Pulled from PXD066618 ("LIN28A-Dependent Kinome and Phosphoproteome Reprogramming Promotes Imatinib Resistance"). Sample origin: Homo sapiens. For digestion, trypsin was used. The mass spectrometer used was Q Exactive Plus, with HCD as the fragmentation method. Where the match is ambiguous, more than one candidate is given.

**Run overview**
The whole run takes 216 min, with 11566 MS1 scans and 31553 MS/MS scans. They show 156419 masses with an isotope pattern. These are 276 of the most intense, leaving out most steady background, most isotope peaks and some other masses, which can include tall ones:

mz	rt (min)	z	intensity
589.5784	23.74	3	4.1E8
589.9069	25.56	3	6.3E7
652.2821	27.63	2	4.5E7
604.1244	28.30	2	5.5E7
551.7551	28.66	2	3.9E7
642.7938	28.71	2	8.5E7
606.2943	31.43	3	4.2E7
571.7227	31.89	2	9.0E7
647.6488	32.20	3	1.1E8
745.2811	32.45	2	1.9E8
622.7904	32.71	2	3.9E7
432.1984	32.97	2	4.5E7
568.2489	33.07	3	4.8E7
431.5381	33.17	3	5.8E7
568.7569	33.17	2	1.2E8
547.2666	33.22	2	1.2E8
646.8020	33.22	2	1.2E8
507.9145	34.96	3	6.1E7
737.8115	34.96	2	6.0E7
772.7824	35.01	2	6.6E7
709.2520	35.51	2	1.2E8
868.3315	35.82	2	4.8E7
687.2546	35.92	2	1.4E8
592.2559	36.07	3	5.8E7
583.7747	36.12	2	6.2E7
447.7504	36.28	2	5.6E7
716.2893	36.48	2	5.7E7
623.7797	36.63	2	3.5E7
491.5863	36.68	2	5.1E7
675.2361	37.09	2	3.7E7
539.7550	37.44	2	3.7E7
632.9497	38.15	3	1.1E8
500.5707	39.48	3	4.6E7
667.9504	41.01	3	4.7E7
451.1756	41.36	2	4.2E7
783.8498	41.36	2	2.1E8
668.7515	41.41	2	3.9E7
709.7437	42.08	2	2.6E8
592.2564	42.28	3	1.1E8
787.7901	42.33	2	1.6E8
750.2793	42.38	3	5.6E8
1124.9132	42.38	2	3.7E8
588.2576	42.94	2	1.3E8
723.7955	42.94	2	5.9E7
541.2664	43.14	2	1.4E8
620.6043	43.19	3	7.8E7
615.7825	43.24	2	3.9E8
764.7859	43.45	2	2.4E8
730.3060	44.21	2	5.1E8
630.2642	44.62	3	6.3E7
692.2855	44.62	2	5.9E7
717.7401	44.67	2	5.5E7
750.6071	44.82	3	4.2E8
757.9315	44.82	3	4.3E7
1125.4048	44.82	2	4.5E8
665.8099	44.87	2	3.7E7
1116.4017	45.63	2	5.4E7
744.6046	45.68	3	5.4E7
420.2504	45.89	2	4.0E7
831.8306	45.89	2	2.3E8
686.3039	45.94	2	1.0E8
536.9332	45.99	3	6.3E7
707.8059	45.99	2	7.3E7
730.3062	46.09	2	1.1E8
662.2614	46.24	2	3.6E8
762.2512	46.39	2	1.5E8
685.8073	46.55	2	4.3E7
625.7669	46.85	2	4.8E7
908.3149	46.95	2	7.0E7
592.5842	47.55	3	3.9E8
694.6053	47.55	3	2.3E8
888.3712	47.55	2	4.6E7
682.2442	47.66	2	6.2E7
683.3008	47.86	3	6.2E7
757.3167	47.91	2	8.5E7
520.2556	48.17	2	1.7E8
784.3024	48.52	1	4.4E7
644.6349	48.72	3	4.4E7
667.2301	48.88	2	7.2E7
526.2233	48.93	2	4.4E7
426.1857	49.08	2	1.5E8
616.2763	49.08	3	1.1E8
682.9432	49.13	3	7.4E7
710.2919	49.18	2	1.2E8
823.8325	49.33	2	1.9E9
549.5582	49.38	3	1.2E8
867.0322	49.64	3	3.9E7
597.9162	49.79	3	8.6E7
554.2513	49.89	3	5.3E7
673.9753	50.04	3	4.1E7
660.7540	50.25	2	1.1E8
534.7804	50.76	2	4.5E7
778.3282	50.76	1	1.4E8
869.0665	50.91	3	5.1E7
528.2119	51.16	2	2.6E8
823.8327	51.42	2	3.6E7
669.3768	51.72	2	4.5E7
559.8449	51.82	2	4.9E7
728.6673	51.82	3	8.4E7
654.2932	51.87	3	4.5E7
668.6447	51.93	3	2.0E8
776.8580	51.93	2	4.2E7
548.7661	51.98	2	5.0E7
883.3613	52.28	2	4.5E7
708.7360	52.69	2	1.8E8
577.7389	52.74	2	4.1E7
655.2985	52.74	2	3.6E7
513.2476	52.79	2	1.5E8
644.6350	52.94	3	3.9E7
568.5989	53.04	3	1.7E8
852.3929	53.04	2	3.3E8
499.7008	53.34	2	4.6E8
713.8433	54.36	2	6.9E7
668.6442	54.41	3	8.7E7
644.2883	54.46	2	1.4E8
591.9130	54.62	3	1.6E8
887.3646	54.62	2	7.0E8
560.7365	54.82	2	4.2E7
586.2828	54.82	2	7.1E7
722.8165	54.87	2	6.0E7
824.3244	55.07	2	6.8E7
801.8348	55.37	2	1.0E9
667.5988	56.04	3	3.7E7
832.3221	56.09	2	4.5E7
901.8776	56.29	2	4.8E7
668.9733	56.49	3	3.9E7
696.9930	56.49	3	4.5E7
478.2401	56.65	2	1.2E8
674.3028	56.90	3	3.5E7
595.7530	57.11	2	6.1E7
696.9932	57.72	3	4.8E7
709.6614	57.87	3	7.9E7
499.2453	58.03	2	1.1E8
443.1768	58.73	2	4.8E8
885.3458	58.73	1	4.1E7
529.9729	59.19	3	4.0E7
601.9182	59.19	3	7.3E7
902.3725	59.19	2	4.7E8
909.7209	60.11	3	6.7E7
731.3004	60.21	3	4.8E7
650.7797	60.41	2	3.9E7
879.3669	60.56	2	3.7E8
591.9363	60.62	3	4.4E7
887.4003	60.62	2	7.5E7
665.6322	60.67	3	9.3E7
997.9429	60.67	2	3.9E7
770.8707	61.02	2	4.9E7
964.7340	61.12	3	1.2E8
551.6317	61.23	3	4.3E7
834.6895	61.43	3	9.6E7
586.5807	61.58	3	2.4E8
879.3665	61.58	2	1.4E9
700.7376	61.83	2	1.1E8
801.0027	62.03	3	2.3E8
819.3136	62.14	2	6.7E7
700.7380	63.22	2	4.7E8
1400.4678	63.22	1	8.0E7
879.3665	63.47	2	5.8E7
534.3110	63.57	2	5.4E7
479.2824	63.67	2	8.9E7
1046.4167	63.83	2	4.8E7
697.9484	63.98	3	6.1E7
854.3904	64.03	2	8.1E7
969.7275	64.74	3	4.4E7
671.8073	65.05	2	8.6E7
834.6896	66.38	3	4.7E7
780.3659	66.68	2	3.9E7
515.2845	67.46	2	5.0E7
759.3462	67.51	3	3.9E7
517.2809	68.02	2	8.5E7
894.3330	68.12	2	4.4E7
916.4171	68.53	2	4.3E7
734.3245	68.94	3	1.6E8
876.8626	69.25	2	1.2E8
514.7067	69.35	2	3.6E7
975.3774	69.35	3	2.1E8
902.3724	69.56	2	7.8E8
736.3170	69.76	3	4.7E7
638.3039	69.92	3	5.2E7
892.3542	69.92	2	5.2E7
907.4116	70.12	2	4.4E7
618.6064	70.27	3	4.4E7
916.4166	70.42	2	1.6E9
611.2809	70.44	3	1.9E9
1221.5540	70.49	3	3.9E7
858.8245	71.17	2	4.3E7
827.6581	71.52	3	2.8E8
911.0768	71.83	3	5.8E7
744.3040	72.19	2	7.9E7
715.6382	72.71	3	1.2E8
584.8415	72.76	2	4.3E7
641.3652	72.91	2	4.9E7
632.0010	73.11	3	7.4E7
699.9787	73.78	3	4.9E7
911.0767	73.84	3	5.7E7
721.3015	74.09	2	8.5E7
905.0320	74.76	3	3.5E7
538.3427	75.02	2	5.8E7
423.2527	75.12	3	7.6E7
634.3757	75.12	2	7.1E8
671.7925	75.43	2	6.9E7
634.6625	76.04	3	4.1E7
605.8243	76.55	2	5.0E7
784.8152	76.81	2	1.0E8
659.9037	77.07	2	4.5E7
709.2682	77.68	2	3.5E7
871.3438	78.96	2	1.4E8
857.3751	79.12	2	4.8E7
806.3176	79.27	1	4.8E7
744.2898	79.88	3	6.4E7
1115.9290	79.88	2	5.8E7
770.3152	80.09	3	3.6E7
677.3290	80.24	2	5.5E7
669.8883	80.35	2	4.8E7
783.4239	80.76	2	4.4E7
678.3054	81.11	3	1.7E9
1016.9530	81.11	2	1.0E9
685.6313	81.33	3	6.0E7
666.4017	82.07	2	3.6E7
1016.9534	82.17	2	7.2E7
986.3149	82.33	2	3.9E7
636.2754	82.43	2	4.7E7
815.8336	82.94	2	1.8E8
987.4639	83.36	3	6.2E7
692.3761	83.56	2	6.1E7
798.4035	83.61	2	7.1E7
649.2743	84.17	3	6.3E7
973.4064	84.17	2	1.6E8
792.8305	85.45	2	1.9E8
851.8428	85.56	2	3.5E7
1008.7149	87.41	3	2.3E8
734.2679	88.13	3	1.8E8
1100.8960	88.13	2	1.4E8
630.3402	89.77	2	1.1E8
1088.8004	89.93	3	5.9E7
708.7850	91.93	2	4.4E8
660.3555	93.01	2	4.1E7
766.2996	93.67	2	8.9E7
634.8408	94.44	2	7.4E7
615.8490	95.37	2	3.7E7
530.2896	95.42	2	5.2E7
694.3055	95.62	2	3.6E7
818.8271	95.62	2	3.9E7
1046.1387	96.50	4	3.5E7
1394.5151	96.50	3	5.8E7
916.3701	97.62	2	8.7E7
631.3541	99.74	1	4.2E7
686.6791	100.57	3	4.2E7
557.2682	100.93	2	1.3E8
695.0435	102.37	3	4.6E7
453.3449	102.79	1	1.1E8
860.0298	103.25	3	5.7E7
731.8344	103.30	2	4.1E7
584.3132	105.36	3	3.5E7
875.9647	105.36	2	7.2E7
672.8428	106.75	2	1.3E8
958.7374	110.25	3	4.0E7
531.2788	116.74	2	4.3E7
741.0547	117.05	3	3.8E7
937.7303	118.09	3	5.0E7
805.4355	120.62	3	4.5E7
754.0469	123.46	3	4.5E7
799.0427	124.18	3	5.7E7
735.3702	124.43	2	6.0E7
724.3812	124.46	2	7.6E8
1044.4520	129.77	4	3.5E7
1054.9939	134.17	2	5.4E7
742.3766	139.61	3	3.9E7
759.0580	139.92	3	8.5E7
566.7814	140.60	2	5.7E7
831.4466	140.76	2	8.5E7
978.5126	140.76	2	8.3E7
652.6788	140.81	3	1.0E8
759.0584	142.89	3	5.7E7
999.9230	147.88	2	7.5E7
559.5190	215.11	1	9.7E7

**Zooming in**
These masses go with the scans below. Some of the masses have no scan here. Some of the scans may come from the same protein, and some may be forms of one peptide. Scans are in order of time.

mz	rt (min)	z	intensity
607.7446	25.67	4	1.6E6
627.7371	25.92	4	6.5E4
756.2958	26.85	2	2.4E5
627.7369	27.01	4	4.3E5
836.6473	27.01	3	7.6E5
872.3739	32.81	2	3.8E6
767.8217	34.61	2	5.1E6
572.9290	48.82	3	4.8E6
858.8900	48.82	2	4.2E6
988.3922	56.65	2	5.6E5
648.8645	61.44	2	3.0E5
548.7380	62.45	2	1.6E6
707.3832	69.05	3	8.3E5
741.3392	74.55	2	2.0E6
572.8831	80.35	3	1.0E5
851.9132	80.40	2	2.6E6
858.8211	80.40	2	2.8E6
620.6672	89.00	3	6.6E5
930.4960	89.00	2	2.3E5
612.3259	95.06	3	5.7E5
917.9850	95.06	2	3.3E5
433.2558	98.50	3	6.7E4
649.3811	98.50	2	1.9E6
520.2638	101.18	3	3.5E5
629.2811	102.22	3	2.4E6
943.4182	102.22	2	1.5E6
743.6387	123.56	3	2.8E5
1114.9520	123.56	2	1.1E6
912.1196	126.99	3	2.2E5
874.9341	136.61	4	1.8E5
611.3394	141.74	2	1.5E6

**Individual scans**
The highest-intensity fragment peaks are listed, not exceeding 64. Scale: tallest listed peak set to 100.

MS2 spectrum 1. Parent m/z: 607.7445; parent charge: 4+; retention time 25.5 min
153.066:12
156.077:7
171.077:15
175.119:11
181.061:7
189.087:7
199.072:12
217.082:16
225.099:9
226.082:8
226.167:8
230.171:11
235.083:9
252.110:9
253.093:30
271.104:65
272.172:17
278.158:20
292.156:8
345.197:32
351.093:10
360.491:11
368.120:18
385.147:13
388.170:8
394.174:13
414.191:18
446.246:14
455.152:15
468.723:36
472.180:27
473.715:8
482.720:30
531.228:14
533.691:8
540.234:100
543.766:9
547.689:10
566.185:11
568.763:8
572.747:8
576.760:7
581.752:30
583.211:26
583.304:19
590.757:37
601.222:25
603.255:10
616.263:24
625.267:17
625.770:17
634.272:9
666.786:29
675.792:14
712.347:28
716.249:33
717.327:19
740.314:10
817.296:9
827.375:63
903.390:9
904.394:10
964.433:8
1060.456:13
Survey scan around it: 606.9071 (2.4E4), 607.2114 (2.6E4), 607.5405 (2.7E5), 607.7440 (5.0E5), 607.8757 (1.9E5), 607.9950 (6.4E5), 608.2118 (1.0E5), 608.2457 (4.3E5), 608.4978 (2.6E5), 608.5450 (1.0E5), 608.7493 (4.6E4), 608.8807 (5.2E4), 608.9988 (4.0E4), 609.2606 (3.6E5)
Peak assignments: 271.104 (y2) | 385.147 (y3) | 472.180 (y4) | 601.222 (y5) | 716.249 (y6) | 817.296 (y7) | 345.197 (b1) | 446.246 (b2) | 583.304 (b3) | 292.156 (b3^2) | 712.347 (b4) | 827.375 (b5) | 414.191 (b5^2) | 964.433 (b6) | 482.720 (b6^2) | 540.234 (b7^2) | 360.491 (b7^3) | 590.757 (b8^2) | 394.174 (b8^3) | 634.272 (b9^2) | 253.093 (y2-H2O) | 368.120 (y3-NH3) | 455.152 (y4-NH3) | 583.211 (y5-H2O) | 473.715 (b6-H2O^2) | 531.228 (b7-H2O^2) | 581.752 (b8-H2O^2) | 625.267 (b9-H2O^2) | 675.792 (b10-H2O^2) | 740.314 (b11-H2O^2) | 171.077 (int(TS-H2O)) | 189.087 (int(TS)) | 199.072 (int(DT-H2O)) | 217.082 (int(DT)) | 252.110 (int(NH)) | 230.171 (whole tag) | 625.770 (b9-H2O^2 M+1)
Best hit: [TMT6plex]-DTHEDHDTSTENTDESNHD
Confidence: confident, 99%

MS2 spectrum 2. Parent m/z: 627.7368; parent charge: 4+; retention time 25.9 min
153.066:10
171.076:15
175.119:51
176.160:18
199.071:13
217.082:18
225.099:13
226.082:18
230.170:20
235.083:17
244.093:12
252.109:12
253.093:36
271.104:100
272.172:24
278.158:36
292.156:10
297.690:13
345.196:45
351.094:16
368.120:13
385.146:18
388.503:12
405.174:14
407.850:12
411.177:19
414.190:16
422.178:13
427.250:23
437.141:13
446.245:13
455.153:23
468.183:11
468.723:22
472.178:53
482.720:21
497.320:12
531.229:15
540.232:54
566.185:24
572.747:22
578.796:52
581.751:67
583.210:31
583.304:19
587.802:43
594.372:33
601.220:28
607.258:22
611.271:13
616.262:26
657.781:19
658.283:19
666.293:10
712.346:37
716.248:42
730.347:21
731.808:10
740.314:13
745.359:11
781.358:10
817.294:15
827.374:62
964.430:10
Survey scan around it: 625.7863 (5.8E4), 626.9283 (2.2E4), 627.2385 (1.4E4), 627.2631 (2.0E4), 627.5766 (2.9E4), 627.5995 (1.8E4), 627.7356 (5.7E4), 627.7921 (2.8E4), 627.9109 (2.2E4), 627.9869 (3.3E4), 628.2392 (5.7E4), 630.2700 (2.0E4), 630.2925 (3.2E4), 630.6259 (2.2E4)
Against scan 1, this peptide measures about 79.97 Da heavier. Recurring here: scan 1's b6^2, b7^2, y2, y3, y4, y5, y6 and y7.
Peak assignments: 271.104 (y2) | 385.146 (y3) | 472.178 (y4) | 601.220 (y5) | 716.248 (y6) | 817.294 (y7) | 345.196 (b1) | 446.245 (b2) | 583.304 (b3) | 292.156 (b3^2) | 712.346 (b4) | 827.374 (b5) | 414.190 (b5^2) | 964.430 (b6) | 482.720 (b6^2) | 540.232 (b7^2) | 253.093 (y2-H2O) | 368.120 (y3-NH3) | 455.153 (y4-NH3) | 583.210 (y5-H2O) | 531.229 (b7-H2O^2) | 581.751 (b8-H3PO4^2) | 740.314 (b11-H3PO4^2) | 199.071 (int(TD-H2O)) | 217.082 (int(TD)) | 226.082 (int(EN-H2O)) | 244.093 (int(EN)) | 252.109 (int(NH)) | 468.183 (int(ESNH)) | 230.170 (whole tag)
Best hit: [TMT6plex]-DTHEDHDT[Phospho]STENTDESNHD
Confidence: tentative, 55%
Next best: [TMT6plex]-DTHEDHDTS[Phospho]TENTDESNHD - doubtful, 25%; [TMT6plex]-DTHEDHDTST[Phospho]ENTDESNHD - doubtful, 15%
The fragments leave the site open.

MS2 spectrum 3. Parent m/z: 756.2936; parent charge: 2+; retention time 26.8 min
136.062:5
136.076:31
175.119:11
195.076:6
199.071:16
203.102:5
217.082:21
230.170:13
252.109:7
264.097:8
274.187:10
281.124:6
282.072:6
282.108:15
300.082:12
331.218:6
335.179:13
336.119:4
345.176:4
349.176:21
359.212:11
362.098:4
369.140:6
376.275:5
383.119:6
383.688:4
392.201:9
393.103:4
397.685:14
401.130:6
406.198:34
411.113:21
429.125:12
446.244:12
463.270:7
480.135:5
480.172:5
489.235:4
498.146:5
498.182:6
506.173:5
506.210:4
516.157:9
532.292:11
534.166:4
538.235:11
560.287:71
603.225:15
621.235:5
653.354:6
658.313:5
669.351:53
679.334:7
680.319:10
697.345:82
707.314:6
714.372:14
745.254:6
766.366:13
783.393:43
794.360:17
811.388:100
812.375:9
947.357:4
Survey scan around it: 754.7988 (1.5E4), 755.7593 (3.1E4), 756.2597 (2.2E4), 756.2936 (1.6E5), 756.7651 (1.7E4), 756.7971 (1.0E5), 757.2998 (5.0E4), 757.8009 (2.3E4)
Peak assignments: 359.212 (b1) | 446.244 (b2) | 560.287 (b3) | 697.345 (b4) | 811.388 (b5) | 406.198 (b5^2) | 217.082 (y2-H2O) | 506.173 (y5-H3PO4) | 603.225 (y6-H3PO4) | 679.334 (b4-H2O) | 680.319 (b4-NH3) | 794.360 (b5-NH3) | 397.685 (b5-NH3^2) | 489.235 (b7-H3PO4^2) | 331.218 (a1) | 532.292 (a3) | 669.351 (a4) | 783.393 (a5) | 707.314 (parent-H3PO4^2) | 252.109 (int(NH)) | 516.157 (int(HNPS[Phospho])) | 230.170 (whole tag)
Best hit: [TMT6plex]-ESNHNPS[Phospho]DSES
Confidence: leaning, 65%
Next best: [TMT6plex]-ESNHNPSDS[Phospho]ES - doubtful, 5%
The fragments leave the site open.

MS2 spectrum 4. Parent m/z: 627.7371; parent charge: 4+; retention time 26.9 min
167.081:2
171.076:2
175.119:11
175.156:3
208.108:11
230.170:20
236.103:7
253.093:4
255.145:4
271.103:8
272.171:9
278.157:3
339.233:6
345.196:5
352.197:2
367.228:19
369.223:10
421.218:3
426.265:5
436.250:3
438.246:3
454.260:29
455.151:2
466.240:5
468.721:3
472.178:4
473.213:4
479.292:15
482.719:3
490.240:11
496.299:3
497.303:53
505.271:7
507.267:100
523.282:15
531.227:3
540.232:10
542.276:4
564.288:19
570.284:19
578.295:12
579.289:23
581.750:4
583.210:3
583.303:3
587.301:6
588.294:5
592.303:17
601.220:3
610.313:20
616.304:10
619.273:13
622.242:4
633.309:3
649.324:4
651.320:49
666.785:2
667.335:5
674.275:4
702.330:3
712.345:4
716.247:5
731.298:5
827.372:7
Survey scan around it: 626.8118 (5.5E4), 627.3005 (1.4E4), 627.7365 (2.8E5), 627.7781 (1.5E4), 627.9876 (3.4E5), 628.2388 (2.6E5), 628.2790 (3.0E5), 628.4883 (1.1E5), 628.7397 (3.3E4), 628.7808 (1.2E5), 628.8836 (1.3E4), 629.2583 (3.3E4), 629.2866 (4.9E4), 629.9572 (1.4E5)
Peak assignments: 271.103 (y2) | 472.178 (y4) | 601.220 (y5) | 716.247 (y6) | 345.196 (b1) | 583.303 (b3) | 712.345 (b4) | 827.372 (b5) | 482.719 (b6^2) | 540.232 (b7^2) | 253.093 (y2-H2O) | 455.151 (y4-NH3) | 583.210 (y5-H2O) | 531.227 (b7-H2O^2) | 581.750 (b8-H3PO4^2) | 230.170 (whole tag)
Best hit: [TMT6plex]-DTHEDHDT[Phospho]STENTDESNHD
Confidence: tentative, 50%
Next best: [TMT6plex]-DTHEDHDTS[Phospho]TENTDESNHD - doubtful, 20%; [TMT6plex]-DTHEDHDTSTENT[Phospho]DESNHD - doubtful, 10%; [TMT6plex]-DTHEDHDTST[Phospho]ENTDESNHD - doubtful, 10%
The fragments leave the site open.

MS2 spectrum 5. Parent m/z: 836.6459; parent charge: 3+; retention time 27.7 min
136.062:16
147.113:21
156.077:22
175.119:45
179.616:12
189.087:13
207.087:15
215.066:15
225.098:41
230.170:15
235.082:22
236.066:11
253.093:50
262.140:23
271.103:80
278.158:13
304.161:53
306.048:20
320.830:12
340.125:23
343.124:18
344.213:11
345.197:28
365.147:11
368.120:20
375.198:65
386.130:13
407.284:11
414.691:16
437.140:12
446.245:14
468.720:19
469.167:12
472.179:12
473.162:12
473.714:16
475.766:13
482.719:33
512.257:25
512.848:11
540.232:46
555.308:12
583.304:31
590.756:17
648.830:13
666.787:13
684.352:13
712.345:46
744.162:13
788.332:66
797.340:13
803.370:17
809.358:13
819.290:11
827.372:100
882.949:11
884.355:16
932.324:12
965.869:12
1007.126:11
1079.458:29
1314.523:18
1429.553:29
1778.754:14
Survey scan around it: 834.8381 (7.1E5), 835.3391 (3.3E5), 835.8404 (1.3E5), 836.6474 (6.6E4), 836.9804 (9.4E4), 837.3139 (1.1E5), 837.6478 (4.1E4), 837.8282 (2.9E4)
Peak assignments: 271.103 (y2) | 472.179 (y4) | 345.197 (b1) | 446.245 (b2) | 583.304 (b3) | 712.345 (b4) | 827.372 (b5) | 482.719 (b6^2) | 1079.458 (b7) | 540.232 (b7^2) | 590.756 (b8^2) | 253.093 (y2-H2O) | 368.120 (y3-NH3) | 809.358 (b5-H2O) | 473.714 (b6-H2O^2) | 797.340 (b12-H3PO4^2) | 555.308 (a3) | 684.352 (a4) | 469.167 (int(DHDT)) | 230.170 (whole tag)
Best hit: [TMT6plex]-DTHEDHDTS[Phospho]TENTDESNHD
Confidence: doubtful, 35%
Next best: [TMT6plex]-DTHEDHDTSTENT[Phospho]DESNHD - doubtful, 30%; [TMT6plex]-DTHEDHDTST[Phospho]ENTDESNHD - doubtful, 30%
The fragments leave the site open.

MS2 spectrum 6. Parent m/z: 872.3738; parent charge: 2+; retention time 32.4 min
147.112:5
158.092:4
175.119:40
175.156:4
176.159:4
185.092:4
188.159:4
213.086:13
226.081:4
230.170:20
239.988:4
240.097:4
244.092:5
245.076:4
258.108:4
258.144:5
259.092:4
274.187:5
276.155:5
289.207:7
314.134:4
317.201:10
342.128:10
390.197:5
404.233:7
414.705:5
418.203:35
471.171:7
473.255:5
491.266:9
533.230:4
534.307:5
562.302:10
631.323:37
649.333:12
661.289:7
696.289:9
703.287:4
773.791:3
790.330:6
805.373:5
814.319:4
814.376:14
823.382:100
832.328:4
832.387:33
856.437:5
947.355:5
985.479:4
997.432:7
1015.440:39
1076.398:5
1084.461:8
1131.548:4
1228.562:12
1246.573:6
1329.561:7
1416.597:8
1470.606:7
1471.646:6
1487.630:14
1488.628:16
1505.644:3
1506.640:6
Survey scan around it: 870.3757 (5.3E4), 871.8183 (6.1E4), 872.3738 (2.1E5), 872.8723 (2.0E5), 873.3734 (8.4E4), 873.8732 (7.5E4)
Peak assignments: 175.119 (y1) | 418.203 (y3) | 533.230 (y4) | 661.289 (y5) | 790.330 (y6) | 1015.440 (y8) | 317.201 (b1) | 404.233 (b2) | 491.266 (b3) | 562.302 (b4) | 158.092 (y1-NH3) | 997.432 (y8-H2O) | 1084.461 (y9-H3PO4) | 1329.561 (y12-H3PO4) | 473.255 (b3-H2O) | 631.323 (b5-H3PO4) | 856.437 (b7-H3PO4) | 985.479 (b8-H3PO4) | 1228.562 (b10-H3PO4) | 1471.646 (b12-H3PO4) | 289.207 (a1) | 534.307 (a4) | 823.382 (parent-H3PO4^2) | 240.097 (int(QE-H2O)) | 244.092 (int(QD)) | 258.108 (int(QE)) | 230.170 (whole tag)
Best hit: [TMT6plex]-SSSAS[Phospho]PQEQDQDR
Confidence: confident, 99%

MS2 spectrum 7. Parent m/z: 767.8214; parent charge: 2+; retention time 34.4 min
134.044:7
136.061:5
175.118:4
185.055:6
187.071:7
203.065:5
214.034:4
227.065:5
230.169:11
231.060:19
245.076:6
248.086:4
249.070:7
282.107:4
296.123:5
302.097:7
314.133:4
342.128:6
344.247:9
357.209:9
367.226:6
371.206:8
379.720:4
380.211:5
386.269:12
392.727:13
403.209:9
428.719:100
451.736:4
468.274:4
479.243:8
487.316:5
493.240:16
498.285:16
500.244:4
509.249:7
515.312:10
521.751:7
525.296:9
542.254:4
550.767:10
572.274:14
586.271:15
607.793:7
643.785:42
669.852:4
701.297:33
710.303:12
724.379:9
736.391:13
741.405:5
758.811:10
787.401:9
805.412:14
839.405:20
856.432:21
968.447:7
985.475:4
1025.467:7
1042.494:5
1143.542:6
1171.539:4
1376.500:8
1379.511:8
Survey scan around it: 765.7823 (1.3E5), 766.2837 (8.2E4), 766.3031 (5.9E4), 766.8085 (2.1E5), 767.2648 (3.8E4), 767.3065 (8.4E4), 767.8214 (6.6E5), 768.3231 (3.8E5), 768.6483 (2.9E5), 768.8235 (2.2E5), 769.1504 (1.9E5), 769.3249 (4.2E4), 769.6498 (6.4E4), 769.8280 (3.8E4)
Peak assignments: 134.044 (y1) | 249.070 (y2) | 386.269 (b1) | 515.312 (b2) | 741.405 (b4) | 856.432 (b5) | 428.719 (b5^2) | 985.475 (b6) | 493.240 (b6^2) | 1042.494 (b7) | 521.751 (b7^2) | 1171.539 (b8) | 586.271 (b8^2) | 643.785 (b9^2) | 701.297 (b10^2) | 231.060 (y2-H2O) | 498.285 (b2-NH3) | 724.379 (b4-NH3) | 839.405 (b5-NH3) | 968.447 (b6-NH3) | 1025.467 (b7-NH3) | 487.316 (a2) | 1143.542 (a8) | 758.811 (parent-H2O^2) | 187.071 (int(EG)) | 227.065 (int(ED-H2O)) | 245.076 (int(ED)) | 302.097 (int(DEG)) | 342.128 (int(PED)) | 230.169 (whole tag)
Best hit: [TMT6plex]-REPEDEGEDDD
Confidence: confident, 99%

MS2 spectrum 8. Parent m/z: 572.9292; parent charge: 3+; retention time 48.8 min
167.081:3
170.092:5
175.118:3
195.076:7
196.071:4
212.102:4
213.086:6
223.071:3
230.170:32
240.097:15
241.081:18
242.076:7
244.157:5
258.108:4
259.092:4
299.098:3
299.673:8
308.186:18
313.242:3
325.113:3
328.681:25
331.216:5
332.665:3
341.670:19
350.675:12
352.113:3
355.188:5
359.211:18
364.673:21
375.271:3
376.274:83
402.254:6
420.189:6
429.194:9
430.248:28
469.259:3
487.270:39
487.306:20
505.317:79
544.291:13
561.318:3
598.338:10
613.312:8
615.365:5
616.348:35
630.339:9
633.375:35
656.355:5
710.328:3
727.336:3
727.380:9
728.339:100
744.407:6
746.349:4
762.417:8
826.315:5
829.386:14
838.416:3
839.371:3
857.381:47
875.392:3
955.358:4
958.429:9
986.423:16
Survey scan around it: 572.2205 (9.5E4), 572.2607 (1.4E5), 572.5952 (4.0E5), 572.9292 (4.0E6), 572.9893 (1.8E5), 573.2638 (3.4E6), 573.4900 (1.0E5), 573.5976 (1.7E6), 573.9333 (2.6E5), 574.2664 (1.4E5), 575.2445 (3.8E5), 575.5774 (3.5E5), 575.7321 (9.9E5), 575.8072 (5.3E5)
Peak assignments: 376.274 (y1) | 505.317 (y2) | 633.375 (y3) | 762.417 (y4) | 359.211 (b1) | 430.248 (b2) | 487.270 (b3) | 544.291 (b4) | 826.315 (b6) | 955.358 (b7) | 487.306 (y2-H2O) | 244.157 (y2-H2O^2) | 615.365 (y3-H2O) | 616.348 (y3-NH3) | 308.186 (y3-H2O^2) | 744.407 (y4-H2O) | 469.259 (b3-H2O) | 613.312 (b5-H3PO4) | 728.339 (b6-H3PO4) | 857.381 (b7-H3PO4) | 986.423 (b8-H3PO4) | 331.216 (a1) | 402.254 (a2) | 240.097 (int(EQ-H2O)) | 241.081 (int(EE-H2O)) | 258.108 (int(EQ)) | 259.092 (int(EE)) | 230.170 (whole tag)
Best hit: [TMT6plex]-EAGGS[Phospho]DEEQEK[TMT6plex]
Confidence: confident, 99%

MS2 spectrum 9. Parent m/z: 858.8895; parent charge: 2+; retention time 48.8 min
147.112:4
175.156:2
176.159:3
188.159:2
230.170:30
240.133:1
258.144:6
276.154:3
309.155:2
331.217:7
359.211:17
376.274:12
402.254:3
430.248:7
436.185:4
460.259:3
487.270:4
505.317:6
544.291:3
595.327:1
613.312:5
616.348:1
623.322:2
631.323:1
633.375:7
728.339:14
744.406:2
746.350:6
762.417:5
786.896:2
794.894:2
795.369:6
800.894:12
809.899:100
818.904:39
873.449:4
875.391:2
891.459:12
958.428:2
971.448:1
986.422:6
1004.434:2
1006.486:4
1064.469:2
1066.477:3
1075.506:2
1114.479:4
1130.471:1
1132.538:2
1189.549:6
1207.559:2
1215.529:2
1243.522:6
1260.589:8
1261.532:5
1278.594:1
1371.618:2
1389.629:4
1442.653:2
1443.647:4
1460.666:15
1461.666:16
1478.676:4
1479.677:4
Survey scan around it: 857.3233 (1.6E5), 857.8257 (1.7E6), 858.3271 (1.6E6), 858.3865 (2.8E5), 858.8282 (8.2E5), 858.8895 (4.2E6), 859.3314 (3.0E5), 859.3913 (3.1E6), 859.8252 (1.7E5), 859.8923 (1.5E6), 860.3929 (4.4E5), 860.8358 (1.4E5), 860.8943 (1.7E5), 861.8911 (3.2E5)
Same neutral mass as scan 8, at another charge and at about the same time. Recurring here: that scan's b1, b2, b3, b4, y1, y2, y3 and y4.
Peak assignments: 376.274 (y1) | 505.317 (y2) | 633.375 (y3) | 762.417 (y4) | 891.459 (y5) | 1006.486 (y6) | 359.211 (b1) | 430.248 (b2) | 487.270 (b3) | 544.291 (b4) | 616.348 (y3-NH3) | 744.406 (y4-H2O) | 873.449 (y5-H2O) | 1075.506 (y7-H3PO4) | 1132.538 (y8-H3PO4) | 1189.549 (y9-H3PO4) | 1260.589 (y10-H3PO4) | 613.312 (b5-H3PO4) | 728.339 (b6-H3PO4) | 986.422 (b8-H3PO4) | 1114.479 (b9-H3PO4) | 1243.522 (b10-H3PO4) | 331.217 (a1) | 402.254 (a2) | 809.899 (parent-H3PO4^2) | 230.170 (whole tag)
Best hit: [TMT6plex]-EAGGS[Phospho]DEEQEK[TMT6plex]
Confidence: confident, 99%

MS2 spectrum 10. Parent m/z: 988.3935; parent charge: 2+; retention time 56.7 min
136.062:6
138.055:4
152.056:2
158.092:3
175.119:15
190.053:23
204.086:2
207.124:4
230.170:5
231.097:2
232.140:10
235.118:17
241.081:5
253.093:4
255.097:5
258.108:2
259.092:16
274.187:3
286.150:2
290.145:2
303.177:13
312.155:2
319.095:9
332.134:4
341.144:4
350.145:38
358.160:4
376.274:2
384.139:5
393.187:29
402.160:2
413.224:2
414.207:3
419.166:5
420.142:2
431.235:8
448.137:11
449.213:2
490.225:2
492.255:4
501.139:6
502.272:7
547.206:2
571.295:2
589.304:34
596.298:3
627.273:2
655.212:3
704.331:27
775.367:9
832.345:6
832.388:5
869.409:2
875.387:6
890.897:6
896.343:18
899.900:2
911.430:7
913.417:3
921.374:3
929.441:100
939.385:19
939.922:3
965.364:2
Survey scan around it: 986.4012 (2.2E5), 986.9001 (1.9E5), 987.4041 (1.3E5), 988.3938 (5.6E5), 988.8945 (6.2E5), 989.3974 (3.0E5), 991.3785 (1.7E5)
Peak assignments: nothing assigned
Best hit: no confident match

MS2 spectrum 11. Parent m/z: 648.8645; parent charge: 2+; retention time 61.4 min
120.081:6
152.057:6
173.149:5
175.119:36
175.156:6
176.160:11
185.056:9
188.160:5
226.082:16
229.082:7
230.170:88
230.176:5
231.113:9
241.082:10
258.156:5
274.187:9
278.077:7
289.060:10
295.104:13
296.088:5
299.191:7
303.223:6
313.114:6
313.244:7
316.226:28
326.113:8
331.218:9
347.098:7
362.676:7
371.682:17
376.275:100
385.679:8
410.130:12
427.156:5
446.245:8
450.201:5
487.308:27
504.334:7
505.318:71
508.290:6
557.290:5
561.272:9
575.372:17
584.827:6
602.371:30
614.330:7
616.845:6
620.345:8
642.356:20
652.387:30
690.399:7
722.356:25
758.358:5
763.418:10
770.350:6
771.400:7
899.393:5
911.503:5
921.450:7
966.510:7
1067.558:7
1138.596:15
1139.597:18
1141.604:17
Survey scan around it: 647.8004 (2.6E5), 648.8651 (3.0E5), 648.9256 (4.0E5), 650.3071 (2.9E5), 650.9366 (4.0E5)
Peak assignments: 376.275 (y1) | 504.334 (y2) | 575.372 (y3) | 690.399 (y4) | 966.510 (y6) | 331.218 (b1) | 722.356 (b4) | 921.450 (b6) | 487.308 (y2-NH3) | 303.223 (a1) | 120.081 (immonium F) | 230.170 (whole tag)
Best hit: [TMT6plex]-TFEDAQK[TMT6plex]
Confidence: confident, 99%

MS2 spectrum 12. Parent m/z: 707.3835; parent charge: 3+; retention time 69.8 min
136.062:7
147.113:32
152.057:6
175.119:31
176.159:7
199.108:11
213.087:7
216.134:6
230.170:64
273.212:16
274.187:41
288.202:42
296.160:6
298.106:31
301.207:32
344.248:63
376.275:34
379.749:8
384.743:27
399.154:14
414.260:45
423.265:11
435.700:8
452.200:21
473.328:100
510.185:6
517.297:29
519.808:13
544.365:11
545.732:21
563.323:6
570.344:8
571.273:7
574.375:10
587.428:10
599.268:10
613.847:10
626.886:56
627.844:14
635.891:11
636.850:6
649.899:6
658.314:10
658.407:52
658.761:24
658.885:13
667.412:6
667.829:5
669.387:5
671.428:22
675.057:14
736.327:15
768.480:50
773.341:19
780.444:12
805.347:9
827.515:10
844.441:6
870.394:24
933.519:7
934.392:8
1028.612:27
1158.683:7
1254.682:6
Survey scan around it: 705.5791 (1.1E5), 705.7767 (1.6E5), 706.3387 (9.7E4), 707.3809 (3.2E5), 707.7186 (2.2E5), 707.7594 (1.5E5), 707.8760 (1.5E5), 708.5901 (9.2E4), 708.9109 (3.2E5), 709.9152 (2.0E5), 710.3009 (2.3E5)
Peak assignments: 376.275 (y1) | 473.328 (y2) | 574.375 (y3) | 671.428 (y4) | 768.480 (y5) | 384.743 (y5^2) | 587.428 (b1) | 379.749 (b3^2) | 827.515 (b4-H3PO4) | 414.260 (b4-H3PO4^2) | 519.808 (b6-H3PO4^2) | 563.323 (b7-H3PO4^2) | 1254.682 (b8-H3PO4) | 627.844 (b8-H3PO4^2) | 667.829 (b8-H2O^2) | 296.160 (int(PPT)) | 230.170 (whole tag)
Best hit: [TMT6plex]-K[TMT6plex]GNS[Phospho]PNSEPPTPK[TMT6plex]
Confidence: confident, 99%

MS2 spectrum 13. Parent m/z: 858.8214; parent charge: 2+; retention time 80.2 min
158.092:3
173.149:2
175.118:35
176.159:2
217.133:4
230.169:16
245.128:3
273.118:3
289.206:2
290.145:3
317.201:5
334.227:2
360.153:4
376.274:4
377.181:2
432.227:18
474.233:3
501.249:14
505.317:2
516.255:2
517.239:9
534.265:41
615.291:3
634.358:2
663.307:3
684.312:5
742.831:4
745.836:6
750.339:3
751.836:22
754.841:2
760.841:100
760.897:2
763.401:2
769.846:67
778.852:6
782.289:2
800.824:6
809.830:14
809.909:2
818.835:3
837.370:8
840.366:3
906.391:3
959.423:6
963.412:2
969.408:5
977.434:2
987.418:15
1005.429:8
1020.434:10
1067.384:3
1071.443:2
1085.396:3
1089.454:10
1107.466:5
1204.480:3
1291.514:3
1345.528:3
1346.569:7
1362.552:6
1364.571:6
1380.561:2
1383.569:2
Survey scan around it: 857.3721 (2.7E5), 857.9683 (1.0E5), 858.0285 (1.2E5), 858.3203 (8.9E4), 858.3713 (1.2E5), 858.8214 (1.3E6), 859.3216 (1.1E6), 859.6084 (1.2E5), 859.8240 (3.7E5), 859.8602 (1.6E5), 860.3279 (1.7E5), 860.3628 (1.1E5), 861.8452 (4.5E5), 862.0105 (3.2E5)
Peak assignments: 175.118 (y1) | 290.145 (y2) | 534.265 (y4) | 663.307 (y5) | 750.339 (y6) | 837.370 (y7) | 317.201 (b1) | 432.227 (b2) | 158.092 (y1-NH3) | 273.118 (y2-NH3) | 516.255 (y4-H2O) | 517.239 (y4-NH3) | 906.391 (y8-H3PO4) | 963.412 (y9-H3PO4) | 1020.434 (y10-H3PO4) | 501.249 (b3-H3PO4) | 615.291 (b5-H3PO4) | 782.289 (b6-H3PO4) | 1085.396 (b9-H3PO4) | 289.206 (a1) | 809.830 (parent-H3PO4^2) | 360.153 (int(PFD)) | 230.169 (whole tag)
Best hit: [TMT6plex]-SDS[Phospho]GGS[Phospho]SSEPFDR
Confidence: confident, 98%

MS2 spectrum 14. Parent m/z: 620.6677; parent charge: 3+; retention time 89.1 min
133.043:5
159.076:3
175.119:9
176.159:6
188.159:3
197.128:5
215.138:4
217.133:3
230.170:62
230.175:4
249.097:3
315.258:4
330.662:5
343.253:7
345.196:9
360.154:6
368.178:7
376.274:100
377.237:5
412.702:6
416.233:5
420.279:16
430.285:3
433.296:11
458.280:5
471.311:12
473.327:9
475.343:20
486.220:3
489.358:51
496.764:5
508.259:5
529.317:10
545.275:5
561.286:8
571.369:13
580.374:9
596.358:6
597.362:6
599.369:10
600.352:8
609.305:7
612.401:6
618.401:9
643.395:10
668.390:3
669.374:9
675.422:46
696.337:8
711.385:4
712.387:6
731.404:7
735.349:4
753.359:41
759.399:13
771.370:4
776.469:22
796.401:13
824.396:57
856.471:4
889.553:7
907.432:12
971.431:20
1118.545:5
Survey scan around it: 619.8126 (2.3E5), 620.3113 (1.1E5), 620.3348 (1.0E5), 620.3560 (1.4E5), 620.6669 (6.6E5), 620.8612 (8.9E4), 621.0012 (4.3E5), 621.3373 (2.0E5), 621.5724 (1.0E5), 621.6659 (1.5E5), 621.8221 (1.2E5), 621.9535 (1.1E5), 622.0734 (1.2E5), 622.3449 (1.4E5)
Peak assignments: 376.274 (y1) | 489.358 (y2) | 618.401 (y3) | 675.422 (y4) | 776.469 (y5) | 889.553 (y6) | 345.196 (b1) | 508.259 (b2) | 609.305 (b3) | 696.337 (b4) | 753.359 (b5) | 824.396 (b6) | 971.431 (b7) | 735.349 (b5-H2O) | 907.432 (b7-CH4SO) | 796.401 (a6) | 159.076 (int(TG)) | 197.128 (int(LT-H2O)) | 215.138 (int(LT)) | 230.170 (whole tag)
Best hit: [TMT6plex]-DYTSGAM[Oxidation]LTGELK[TMT6plex]
Confidence: confident, 99%

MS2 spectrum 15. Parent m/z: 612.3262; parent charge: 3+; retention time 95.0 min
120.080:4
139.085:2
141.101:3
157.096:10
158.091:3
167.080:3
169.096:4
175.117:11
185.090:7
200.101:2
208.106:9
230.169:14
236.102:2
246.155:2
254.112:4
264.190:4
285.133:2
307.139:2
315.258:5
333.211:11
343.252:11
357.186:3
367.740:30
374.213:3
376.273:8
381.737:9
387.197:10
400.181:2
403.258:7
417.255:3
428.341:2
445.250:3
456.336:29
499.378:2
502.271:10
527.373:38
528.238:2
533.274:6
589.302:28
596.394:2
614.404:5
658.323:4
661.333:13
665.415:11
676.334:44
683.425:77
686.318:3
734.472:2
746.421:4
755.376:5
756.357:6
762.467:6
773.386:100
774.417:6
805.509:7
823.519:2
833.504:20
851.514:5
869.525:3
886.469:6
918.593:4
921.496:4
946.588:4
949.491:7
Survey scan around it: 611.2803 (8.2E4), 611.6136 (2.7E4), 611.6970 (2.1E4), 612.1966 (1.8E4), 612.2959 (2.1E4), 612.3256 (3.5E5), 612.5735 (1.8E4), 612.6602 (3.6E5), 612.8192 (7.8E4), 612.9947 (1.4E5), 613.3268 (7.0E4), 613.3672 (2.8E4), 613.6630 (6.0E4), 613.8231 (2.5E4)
Peak assignments: 175.117 (y1) | 246.155 (y2) | 374.213 (y3) | 445.250 (y4) | 502.271 (y5) | 589.302 (y6) | 676.334 (y7) | 773.386 (y8) | 387.197 (y8^2) | 886.469 (y9) | 343.252 (b1) | 456.336 (b2) | 527.373 (b3) | 614.404 (b4) | 949.491 (b7) | 158.091 (y1-NH3) | 357.186 (y3-NH3) | 658.323 (y7-H2O) | 755.376 (y8-H2O) | 756.357 (y8-NH3) | 596.394 (b4-H2O) | 683.425 (b5-H3PO4) | 851.514 (b7-H3PO4) | 315.258 (a1) | 428.341 (a2) | 499.378 (a3) | 921.496 (a7) | 141.101 (int(PA-CO)) | 157.096 (int(PS-CO)) | 167.080 (int(PS-H2O)) | 169.096 (int(PA)) | 185.090 (int(PS)) | 200.101 (int(AQ)) | 400.181 (int(PSSGA)) | 528.238 (int(PSSGAQ)) | 230.169 (whole tag)
Best hit: [TMT6plex]-LLASS[Phospho]PALPSSGAQAR
Confidence: confident, 98%

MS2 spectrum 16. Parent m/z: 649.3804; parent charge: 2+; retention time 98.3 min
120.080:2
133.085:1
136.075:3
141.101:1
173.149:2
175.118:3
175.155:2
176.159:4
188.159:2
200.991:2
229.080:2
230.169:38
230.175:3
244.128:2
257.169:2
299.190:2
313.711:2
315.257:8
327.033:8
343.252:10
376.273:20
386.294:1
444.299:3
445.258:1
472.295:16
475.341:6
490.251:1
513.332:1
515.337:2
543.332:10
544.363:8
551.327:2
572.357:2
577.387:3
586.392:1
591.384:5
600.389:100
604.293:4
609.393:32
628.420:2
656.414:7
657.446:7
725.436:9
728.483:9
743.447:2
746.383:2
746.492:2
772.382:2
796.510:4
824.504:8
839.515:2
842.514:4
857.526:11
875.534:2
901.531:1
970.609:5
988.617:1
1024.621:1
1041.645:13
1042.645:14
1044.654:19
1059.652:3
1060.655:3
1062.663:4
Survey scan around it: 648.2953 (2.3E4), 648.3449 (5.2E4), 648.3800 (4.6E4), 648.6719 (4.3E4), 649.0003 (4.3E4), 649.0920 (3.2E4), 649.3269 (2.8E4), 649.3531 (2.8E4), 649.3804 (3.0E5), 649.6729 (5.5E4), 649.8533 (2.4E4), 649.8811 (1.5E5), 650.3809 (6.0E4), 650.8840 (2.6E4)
Peak assignments: 376.273 (y1) | 475.341 (y2) | 343.252 (b1) | 472.295 (b2) | 543.332 (b3) | 656.414 (b4) | 544.363 (y3-H3PO4) | 657.446 (y4-H3PO4) | 728.483 (y5-H3PO4) | 857.526 (y6-H3PO4) | 725.436 (b5-H3PO4) | 824.504 (b6-H3PO4) | 315.257 (a1) | 444.299 (a2) | 515.337 (a3) | 628.420 (a4) | 600.389 (parent-H3PO4^2) | 230.169 (whole tag)
Best hit: [TMT6plex]-LEALS[Phospho]VK[TMT6plex]
Confidence: confident, 99%

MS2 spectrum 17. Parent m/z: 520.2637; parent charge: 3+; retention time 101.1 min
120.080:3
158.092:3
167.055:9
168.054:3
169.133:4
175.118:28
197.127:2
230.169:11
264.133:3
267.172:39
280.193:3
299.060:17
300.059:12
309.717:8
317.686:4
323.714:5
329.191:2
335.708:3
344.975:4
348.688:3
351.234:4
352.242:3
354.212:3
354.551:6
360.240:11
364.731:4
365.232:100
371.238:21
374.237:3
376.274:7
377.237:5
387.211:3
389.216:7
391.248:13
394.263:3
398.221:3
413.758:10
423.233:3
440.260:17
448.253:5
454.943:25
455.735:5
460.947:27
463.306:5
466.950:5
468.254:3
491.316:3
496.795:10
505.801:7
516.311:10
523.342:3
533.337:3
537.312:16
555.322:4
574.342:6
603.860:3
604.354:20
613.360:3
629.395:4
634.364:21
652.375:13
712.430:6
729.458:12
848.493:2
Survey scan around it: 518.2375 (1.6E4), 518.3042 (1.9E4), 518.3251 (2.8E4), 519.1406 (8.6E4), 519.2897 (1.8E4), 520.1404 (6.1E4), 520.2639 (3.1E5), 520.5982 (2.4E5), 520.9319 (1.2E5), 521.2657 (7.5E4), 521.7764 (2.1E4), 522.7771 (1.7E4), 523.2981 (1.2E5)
Peak assignments: 175.118 (y1) | 371.238 (y3) | 377.237 (b1) | 533.337 (b2) | 267.172 (b2^2) | 323.714 (b3^2) | 158.092 (y1-NH3) | 354.212 (y3-NH3) | 440.260 (y4-H3PO4) | 537.312 (y5-H3PO4) | 634.364 (y6-H3PO4) | 317.686 (y6-H3PO4^2) | 516.311 (b2-NH3) | 629.395 (b3-NH3) | 729.458 (b4-H3PO4) | 365.232 (b4-H3PO4^2) | 413.758 (b5-H3PO4^2) | 169.133 (int(PV-CO)) | 197.127 (int(PV)) | 120.080 (immonium F) | 230.169 (whole tag)
Best hit: [TMT6plex]-FRLT[Phospho]PPS[Phospho]PVR
Confidence: confident, 99%

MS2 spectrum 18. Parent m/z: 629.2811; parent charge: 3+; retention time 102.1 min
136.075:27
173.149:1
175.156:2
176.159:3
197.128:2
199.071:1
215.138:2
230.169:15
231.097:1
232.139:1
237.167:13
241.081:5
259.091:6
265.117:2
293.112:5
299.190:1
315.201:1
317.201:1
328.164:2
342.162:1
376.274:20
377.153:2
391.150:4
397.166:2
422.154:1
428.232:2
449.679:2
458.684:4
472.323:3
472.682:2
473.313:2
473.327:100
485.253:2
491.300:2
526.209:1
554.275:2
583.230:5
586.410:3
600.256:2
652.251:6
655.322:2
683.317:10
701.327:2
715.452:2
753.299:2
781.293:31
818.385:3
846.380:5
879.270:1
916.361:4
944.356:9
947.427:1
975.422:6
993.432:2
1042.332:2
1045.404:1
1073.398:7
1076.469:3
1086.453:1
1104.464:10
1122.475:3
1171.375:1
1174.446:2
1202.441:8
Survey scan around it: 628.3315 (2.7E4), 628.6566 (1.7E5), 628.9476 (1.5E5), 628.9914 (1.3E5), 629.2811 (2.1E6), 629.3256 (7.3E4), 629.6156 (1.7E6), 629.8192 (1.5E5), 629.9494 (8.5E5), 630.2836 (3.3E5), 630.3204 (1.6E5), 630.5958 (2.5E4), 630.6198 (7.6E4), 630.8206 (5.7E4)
Peak assignments: 376.274 (y1) | 473.327 (y2) | 237.167 (y2^2) | 586.410 (y3) | 715.452 (y4) | 397.166 (b1) | 526.209 (b2) | 583.230 (b3) | 879.270 (b5) | 1042.332 (b6) | 1171.375 (b7) | 428.232 (b2-H3PO4) | 485.253 (b3-H3PO4) | 652.251 (b4-H3PO4) | 781.293 (b5-H3PO4) | 944.356 (b6-H3PO4) | 1073.398 (b7-H3PO4) | 1202.441 (b8-H3PO4) | 231.097 (int(EE-CO)) | 241.081 (int(EE-H2O)) | 259.091 (int(EE)) | 265.117 (int(EY-CO)) | 293.112 (int(EY)) | 422.154 (int(EYE)) | 136.075 (immonium Y) | 230.169 (whole tag)
Best hit: [TMT6plex]-S[Phospho]EGS[Phospho]EYEEIPK[TMT6plex]
Confidence: fairly confident, 90%
Next best: [TMT6plex]-S[Phospho]EGS[Phospho]EYEELPK[TMT6plex] - doubtful, 5%
The sequence fits with Ile and with Leu.

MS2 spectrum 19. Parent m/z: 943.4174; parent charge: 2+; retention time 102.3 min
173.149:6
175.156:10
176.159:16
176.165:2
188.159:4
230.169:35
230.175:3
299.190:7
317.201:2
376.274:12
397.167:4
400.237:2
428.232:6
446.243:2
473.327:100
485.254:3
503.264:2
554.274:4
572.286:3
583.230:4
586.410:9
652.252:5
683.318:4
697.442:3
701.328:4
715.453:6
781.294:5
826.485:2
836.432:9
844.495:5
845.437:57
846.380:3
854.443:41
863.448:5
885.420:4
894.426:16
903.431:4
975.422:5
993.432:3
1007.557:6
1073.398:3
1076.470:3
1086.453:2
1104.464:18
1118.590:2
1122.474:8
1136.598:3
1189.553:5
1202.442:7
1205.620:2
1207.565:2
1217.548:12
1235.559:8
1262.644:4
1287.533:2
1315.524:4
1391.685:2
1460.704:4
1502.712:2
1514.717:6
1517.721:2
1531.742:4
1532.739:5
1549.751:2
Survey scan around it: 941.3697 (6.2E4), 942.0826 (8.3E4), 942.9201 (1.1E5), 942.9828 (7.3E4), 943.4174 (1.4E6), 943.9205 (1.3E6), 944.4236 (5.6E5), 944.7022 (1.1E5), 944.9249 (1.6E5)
The same neutral mass as scan 18, in a different charge state and at about the same time. Recurring here: scan 18's b1, b3, y1, y2, y3 and y4.
Peak assignments: 376.274 (y1) | 473.327 (y2) | 586.410 (y3) | 715.453 (y4) | 844.495 (y5) | 1007.557 (y6) | 1136.598 (y7) | 397.167 (b1) | 583.230 (b3) | 697.442 (y4-H2O) | 826.485 (y5-H2O) | 1118.590 (y7-H2O) | 1205.620 (y8-H3PO4) | 1262.644 (y9-H3PO4) | 1391.685 (y10-H3PO4) | 428.232 (b2-H3PO4) | 485.254 (b3-H3PO4) | 652.252 (b4-H3PO4) | 781.294 (b5-H3PO4) | 1073.398 (b7-H3PO4) | 1202.442 (b8-H3PO4) | 1315.524 (b9-H3PO4) | 894.426 (parent-H3PO4^2) | 230.169 (whole tag)
Best hit: [TMT6plex]-S[Phospho]EGS[Phospho]EYEEIPK[TMT6plex]
Confidence: fairly confident, 90%
Next best: [TMT6plex]-S[Phospho]EGS[Phospho]EYEELPK[TMT6plex] - doubtful, 5%
The sequence fits with Ile and with Leu.

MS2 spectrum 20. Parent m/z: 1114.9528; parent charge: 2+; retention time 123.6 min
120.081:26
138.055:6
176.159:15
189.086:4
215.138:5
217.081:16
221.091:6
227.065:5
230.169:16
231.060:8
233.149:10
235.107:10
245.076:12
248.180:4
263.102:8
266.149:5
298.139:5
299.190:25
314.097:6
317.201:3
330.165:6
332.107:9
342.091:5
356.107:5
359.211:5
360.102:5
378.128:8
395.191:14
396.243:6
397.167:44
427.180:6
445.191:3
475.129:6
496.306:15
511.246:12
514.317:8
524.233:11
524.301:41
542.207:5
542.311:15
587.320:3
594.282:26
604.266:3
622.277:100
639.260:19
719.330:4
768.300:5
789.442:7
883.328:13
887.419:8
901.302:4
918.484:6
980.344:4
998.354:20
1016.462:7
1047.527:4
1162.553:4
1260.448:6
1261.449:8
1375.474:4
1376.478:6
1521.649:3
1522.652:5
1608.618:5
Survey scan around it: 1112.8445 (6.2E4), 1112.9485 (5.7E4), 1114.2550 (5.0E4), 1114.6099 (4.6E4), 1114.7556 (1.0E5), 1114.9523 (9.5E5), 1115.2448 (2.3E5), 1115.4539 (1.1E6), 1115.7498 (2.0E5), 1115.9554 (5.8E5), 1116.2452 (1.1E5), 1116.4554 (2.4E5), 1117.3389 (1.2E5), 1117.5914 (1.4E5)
Peak assignments: 233.149 (y2) | 397.167 (b1) | 622.277 (b3) | 719.330 (b4) | 887.419 (b6) | 1016.462 (b7) | 215.138 (y2-H2O) | 330.165 (y3-H2O) | 445.191 (y4-H2O) | 396.243 (b2-H3PO4) | 524.301 (b3-H3PO4) | 604.266 (b3-H2O) | 789.442 (b6-H3PO4) | 918.484 (b7-H3PO4) | 1047.527 (b8-H3PO4) | 1162.553 (b9-H3PO4) | 1521.649 (b12-H3PO4) | 594.282 (a3) | 189.086 (int(DT-CO)) | 217.081 (int(DT)) | 227.065 (int(ED-H2O)) | 231.060 (int(DD)) | 235.107 (int(DF-CO)) | 245.076 (int(ED)) | 263.102 (int(DF)) | 266.149 (int(PPA)) | 298.139 (int(PAE)) | 314.097 (int(DDT-H2O)) | 332.107 (int(DDT)) | 342.091 (int(DED-H2O)) | 360.102 (int(DED)) | 378.128 (int(DDF)) | 395.191 (int(PPAE)) | 427.180 (int(PAEE)) | 475.129 (int(DEDD)) | 524.233 (int(PPAEE)) | 542.207 (int(PAEED)) | 639.260 (int(PPAEED)) | 120.081 (immonium F) | 230.169 (whole tag) | 1522.652 (b12-H3PO4 M+1)
Best hit: [TMT6plex]-S[Phospho]PQPPAEEDEDDFDDTL
Confidence: confident, 99%

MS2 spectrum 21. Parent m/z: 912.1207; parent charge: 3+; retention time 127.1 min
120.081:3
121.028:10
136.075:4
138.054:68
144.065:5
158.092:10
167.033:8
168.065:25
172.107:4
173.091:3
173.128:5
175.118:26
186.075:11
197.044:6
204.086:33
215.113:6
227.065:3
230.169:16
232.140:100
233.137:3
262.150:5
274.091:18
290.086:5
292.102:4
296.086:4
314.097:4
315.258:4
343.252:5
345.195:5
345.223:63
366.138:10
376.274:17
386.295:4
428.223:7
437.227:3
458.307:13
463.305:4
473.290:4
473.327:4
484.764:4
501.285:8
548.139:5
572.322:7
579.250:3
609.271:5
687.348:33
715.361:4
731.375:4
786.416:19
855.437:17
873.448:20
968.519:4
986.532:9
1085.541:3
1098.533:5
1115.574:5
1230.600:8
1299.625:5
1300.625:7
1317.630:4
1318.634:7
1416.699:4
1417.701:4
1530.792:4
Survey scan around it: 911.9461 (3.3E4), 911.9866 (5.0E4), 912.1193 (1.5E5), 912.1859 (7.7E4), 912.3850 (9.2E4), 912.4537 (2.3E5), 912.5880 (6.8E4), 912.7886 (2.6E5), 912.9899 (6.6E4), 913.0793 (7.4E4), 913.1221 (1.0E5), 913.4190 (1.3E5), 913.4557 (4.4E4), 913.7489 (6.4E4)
Peak assignments: 175.118 (y1) | 232.140 (y2) | 345.223 (y3) | 458.307 (y4) | 1318.634 (y12) | 1417.701 (y13) | 345.195 (b1) | 501.285 (b3) | 572.322 (b4) | 687.348 (b5) | 786.416 (b6) | 873.448 (b7) | 986.532 (b8) | 1115.574 (b9) | 1230.600 (b10) | 1317.630 (b11) | 1416.699 (b12) | 158.092 (y1-NH3) | 215.113 (y2-NH3) | 1300.625 (y12-H2O) | 855.437 (b7-H2O) | 968.519 (b8-H2O) | 1299.625 (b11-H2O) | 473.290 (a3) | 230.169 (whole tag)
Best hit: [TMT6plex]-DGVADVSIEDSVISLSGDHC[Trioxidation]IIGR
Confidence: leaning, 80%

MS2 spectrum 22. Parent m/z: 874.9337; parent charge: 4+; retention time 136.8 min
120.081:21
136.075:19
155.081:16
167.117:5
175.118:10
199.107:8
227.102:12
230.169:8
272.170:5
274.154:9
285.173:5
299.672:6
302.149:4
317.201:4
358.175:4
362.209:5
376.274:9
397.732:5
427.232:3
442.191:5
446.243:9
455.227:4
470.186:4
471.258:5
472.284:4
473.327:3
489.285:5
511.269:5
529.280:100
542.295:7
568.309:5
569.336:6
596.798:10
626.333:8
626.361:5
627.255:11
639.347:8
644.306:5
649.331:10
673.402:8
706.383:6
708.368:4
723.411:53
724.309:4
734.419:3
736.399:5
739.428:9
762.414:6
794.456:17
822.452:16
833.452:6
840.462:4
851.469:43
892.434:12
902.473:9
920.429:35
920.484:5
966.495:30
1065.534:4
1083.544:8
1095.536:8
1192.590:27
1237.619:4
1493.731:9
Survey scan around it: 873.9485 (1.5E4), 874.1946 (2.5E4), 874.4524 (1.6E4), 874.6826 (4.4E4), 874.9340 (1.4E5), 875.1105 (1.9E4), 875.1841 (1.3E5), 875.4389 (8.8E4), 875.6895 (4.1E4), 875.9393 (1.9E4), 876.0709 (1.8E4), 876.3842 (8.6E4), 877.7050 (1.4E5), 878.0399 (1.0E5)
Peak assignments: 175.118 (y1) | 472.284 (y4) | 569.336 (y5) | 285.173 (y5^2) | 626.361 (y6) | 723.411 (y7) | 362.209 (y7^2) | 794.456 (y8) | 397.732 (y8^2) | 851.469 (y9) | 966.495 (y10) | 1095.536 (y11) | 1192.590 (y12) | 596.798 (y12^2) | 1493.731 (y15) | 317.201 (b1) | 446.243 (b2) | 840.462 (b6) | 706.383 (y7-NH3) | 833.452 (y9-H2O) | 529.280 (b3-H2O) | 626.333 (b4-H2O) | 822.452 (b6-H2O) | 155.081 (int(PG)) | 199.107 (int(TP)) | 227.102 (int(PE)) | 302.149 (int(PGF)) | 470.186 (int(PEN[Deamidated]GA)) | 120.081 (immonium F) | 136.075 (immonium Y) | 230.169 (whole tag)
Best hit: [TMT6plex]-SETPPVPPPPPY[Phospho]LASYPGFPEN[Deamidated]GAPGPPISR at M+1
Confidence: fairly confident, 90%

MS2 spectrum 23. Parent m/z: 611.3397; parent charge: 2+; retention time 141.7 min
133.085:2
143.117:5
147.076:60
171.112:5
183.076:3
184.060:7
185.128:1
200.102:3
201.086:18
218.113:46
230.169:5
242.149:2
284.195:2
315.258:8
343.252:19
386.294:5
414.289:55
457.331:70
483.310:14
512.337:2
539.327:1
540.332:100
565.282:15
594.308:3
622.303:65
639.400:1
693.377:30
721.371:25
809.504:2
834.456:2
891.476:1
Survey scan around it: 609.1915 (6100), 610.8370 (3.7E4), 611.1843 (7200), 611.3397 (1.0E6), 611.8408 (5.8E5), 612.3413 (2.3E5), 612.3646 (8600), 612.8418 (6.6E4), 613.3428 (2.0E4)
Peak assignments: 147.076 (y1) | 218.113 (y2) | 343.252 (b1) | 414.289 (b2) | 565.282 (b3) | 622.303 (b4) | 721.371 (b5) | 834.456 (b6) | 891.476 (b7) | 200.102 (y2-H2O) | 201.086 (y2-NH3) | 315.258 (a1) | 386.294 (a2) | 594.308 (a4) | 693.377 (a5) | 143.117 (int(IG-CO)) | 171.112 (int(IG)) | 185.128 (int(IA)) | 242.149 (int(GIA)) | 284.195 (int(IGI)) | 230.169 (whole tag)
Best hit: [TMT6plex]-LAC[Trioxidation]GVIGIAQ
Confidence: fairly confident, 90%

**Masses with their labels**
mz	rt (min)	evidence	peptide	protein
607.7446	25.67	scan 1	[TMT6plex]-DTHEDHDTSTENTDESNHD	RANBP1
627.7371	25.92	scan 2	[TMT6plex]-DTHEDHDT[Phospho]STENTDESNHD (site uncertain)	RANBP1
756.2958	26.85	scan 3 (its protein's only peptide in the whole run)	[TMT6plex]-ESNHNPS[Phospho]DSES (uncertain)	TMEM154, if the peptide is right (rests on one peptide)
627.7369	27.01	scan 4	[TMT6plex]-DTHEDHDT[Phospho]STENTDESNHD (site uncertain)	RANBP1
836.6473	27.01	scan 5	[TMT6plex]-DTHEDHDTS[Phospho]TENTDESNHD (site uncertain)	RANBP1
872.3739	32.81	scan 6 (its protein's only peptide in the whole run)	[TMT6plex]-SSSAS[Phospho]PQEQDQDR	POLRMT (rests on one peptide)
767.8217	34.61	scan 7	[TMT6plex]-REPEDEGEDDD	ANP32A
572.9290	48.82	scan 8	[TMT6plex]-EAGGS[Phospho]DEEQEK[TMT6plex]	PAF1
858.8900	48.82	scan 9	[TMT6plex]-EAGGS[Phospho]DEEQEK[TMT6plex]	PAF1
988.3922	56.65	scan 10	unknown	-
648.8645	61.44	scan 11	[TMT6plex]-TFEDAQK[TMT6plex]	PAF1
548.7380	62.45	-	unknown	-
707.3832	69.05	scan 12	[TMT6plex]-K[TMT6plex]GNS[Phospho]PNSEPPTPK[TMT6plex]	PRRC2A
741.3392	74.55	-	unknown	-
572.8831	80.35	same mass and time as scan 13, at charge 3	[TMT6plex]-SDS[Phospho]GGS[Phospho]SSEPFDR	PRRC2A
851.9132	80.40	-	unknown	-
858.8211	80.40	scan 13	[TMT6plex]-SDS[Phospho]GGS[Phospho]SSEPFDR	PRRC2A
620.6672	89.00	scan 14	[TMT6plex]-DYTSGAM[Oxidation]LTGELK[TMT6plex]	WARS1
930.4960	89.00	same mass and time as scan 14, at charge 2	[TMT6plex]-DYTSGAM[Oxidation]LTGELK[TMT6plex]	WARS1
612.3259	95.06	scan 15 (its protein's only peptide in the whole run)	[TMT6plex]-LLASS[Phospho]PALPSSGAQAR	GTSE1 (rests on one peptide)
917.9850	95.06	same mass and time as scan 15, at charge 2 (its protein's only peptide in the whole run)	[TMT6plex]-LLASS[Phospho]PALPSSGAQAR	GTSE1 (rests on one peptide)
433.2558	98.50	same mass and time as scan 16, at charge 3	[TMT6plex]-LEALS[Phospho]VK[TMT6plex]	RANBP1 (or a close relative)
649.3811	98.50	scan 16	[TMT6plex]-LEALS[Phospho]VK[TMT6plex]	RANBP1 (or a close relative)
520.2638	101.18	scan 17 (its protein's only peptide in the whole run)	[TMT6plex]-FRLT[Phospho]PPS[Phospho]PVR	PPP1R35 (rests on one peptide)
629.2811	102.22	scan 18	[TMT6plex]-S[Phospho]EGS[Phospho]EYEEIPK[TMT6plex]	PRRC2A (or a close relative)
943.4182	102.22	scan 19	[TMT6plex]-S[Phospho]EGS[Phospho]EYEEIPK[TMT6plex]	PRRC2A (or a close relative)
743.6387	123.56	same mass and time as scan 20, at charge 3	[TMT6plex]-S[Phospho]PQPPAEEDEDDFDDTL	HNRNPUL1
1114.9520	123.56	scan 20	[TMT6plex]-S[Phospho]PQPPAEEDEDDFDDTL	HNRNPUL1
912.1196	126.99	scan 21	[TMT6plex]-DGVADVSIEDSVISLSGDHC[Trioxidation]IIGR (uncertain)	SOD1, if the peptide is right
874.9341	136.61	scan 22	[TMT6plex]-SETPPVPPPPPY[Phospho]LASYPGFPEN[Deamidated]GAPGPPISR at M+1	PRRC2A
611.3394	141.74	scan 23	[TMT6plex]-LAC[Trioxidation]GVIGIAQ	SOD1

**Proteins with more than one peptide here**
- Scans 1, 2, 4, 5 and 16: 2 peptides of Ran-specific GTPase-activating protein (RANBP1, P43487). These scans cover residues 6-24 and 184-190 of its 201 residues. 1 of the peptides could also come from a close relative.
- Scans 8, 9 and 11: 2 peptides of RNA polymerase II-associated factor 1 homolog (PAF1, Q8N7H5). These scans cover residues 182-188 and 390-400 of its 531 residues.
- Scans 12, 13, 18, 19 and 22: 4 peptides of Protein PRRC2A (PRRC2A, P48634). These scans cover residues 377-389, 759-771, 823-853 and 1089-1099 of its 2157 residues. 1 of the peptides could also come from a close relative.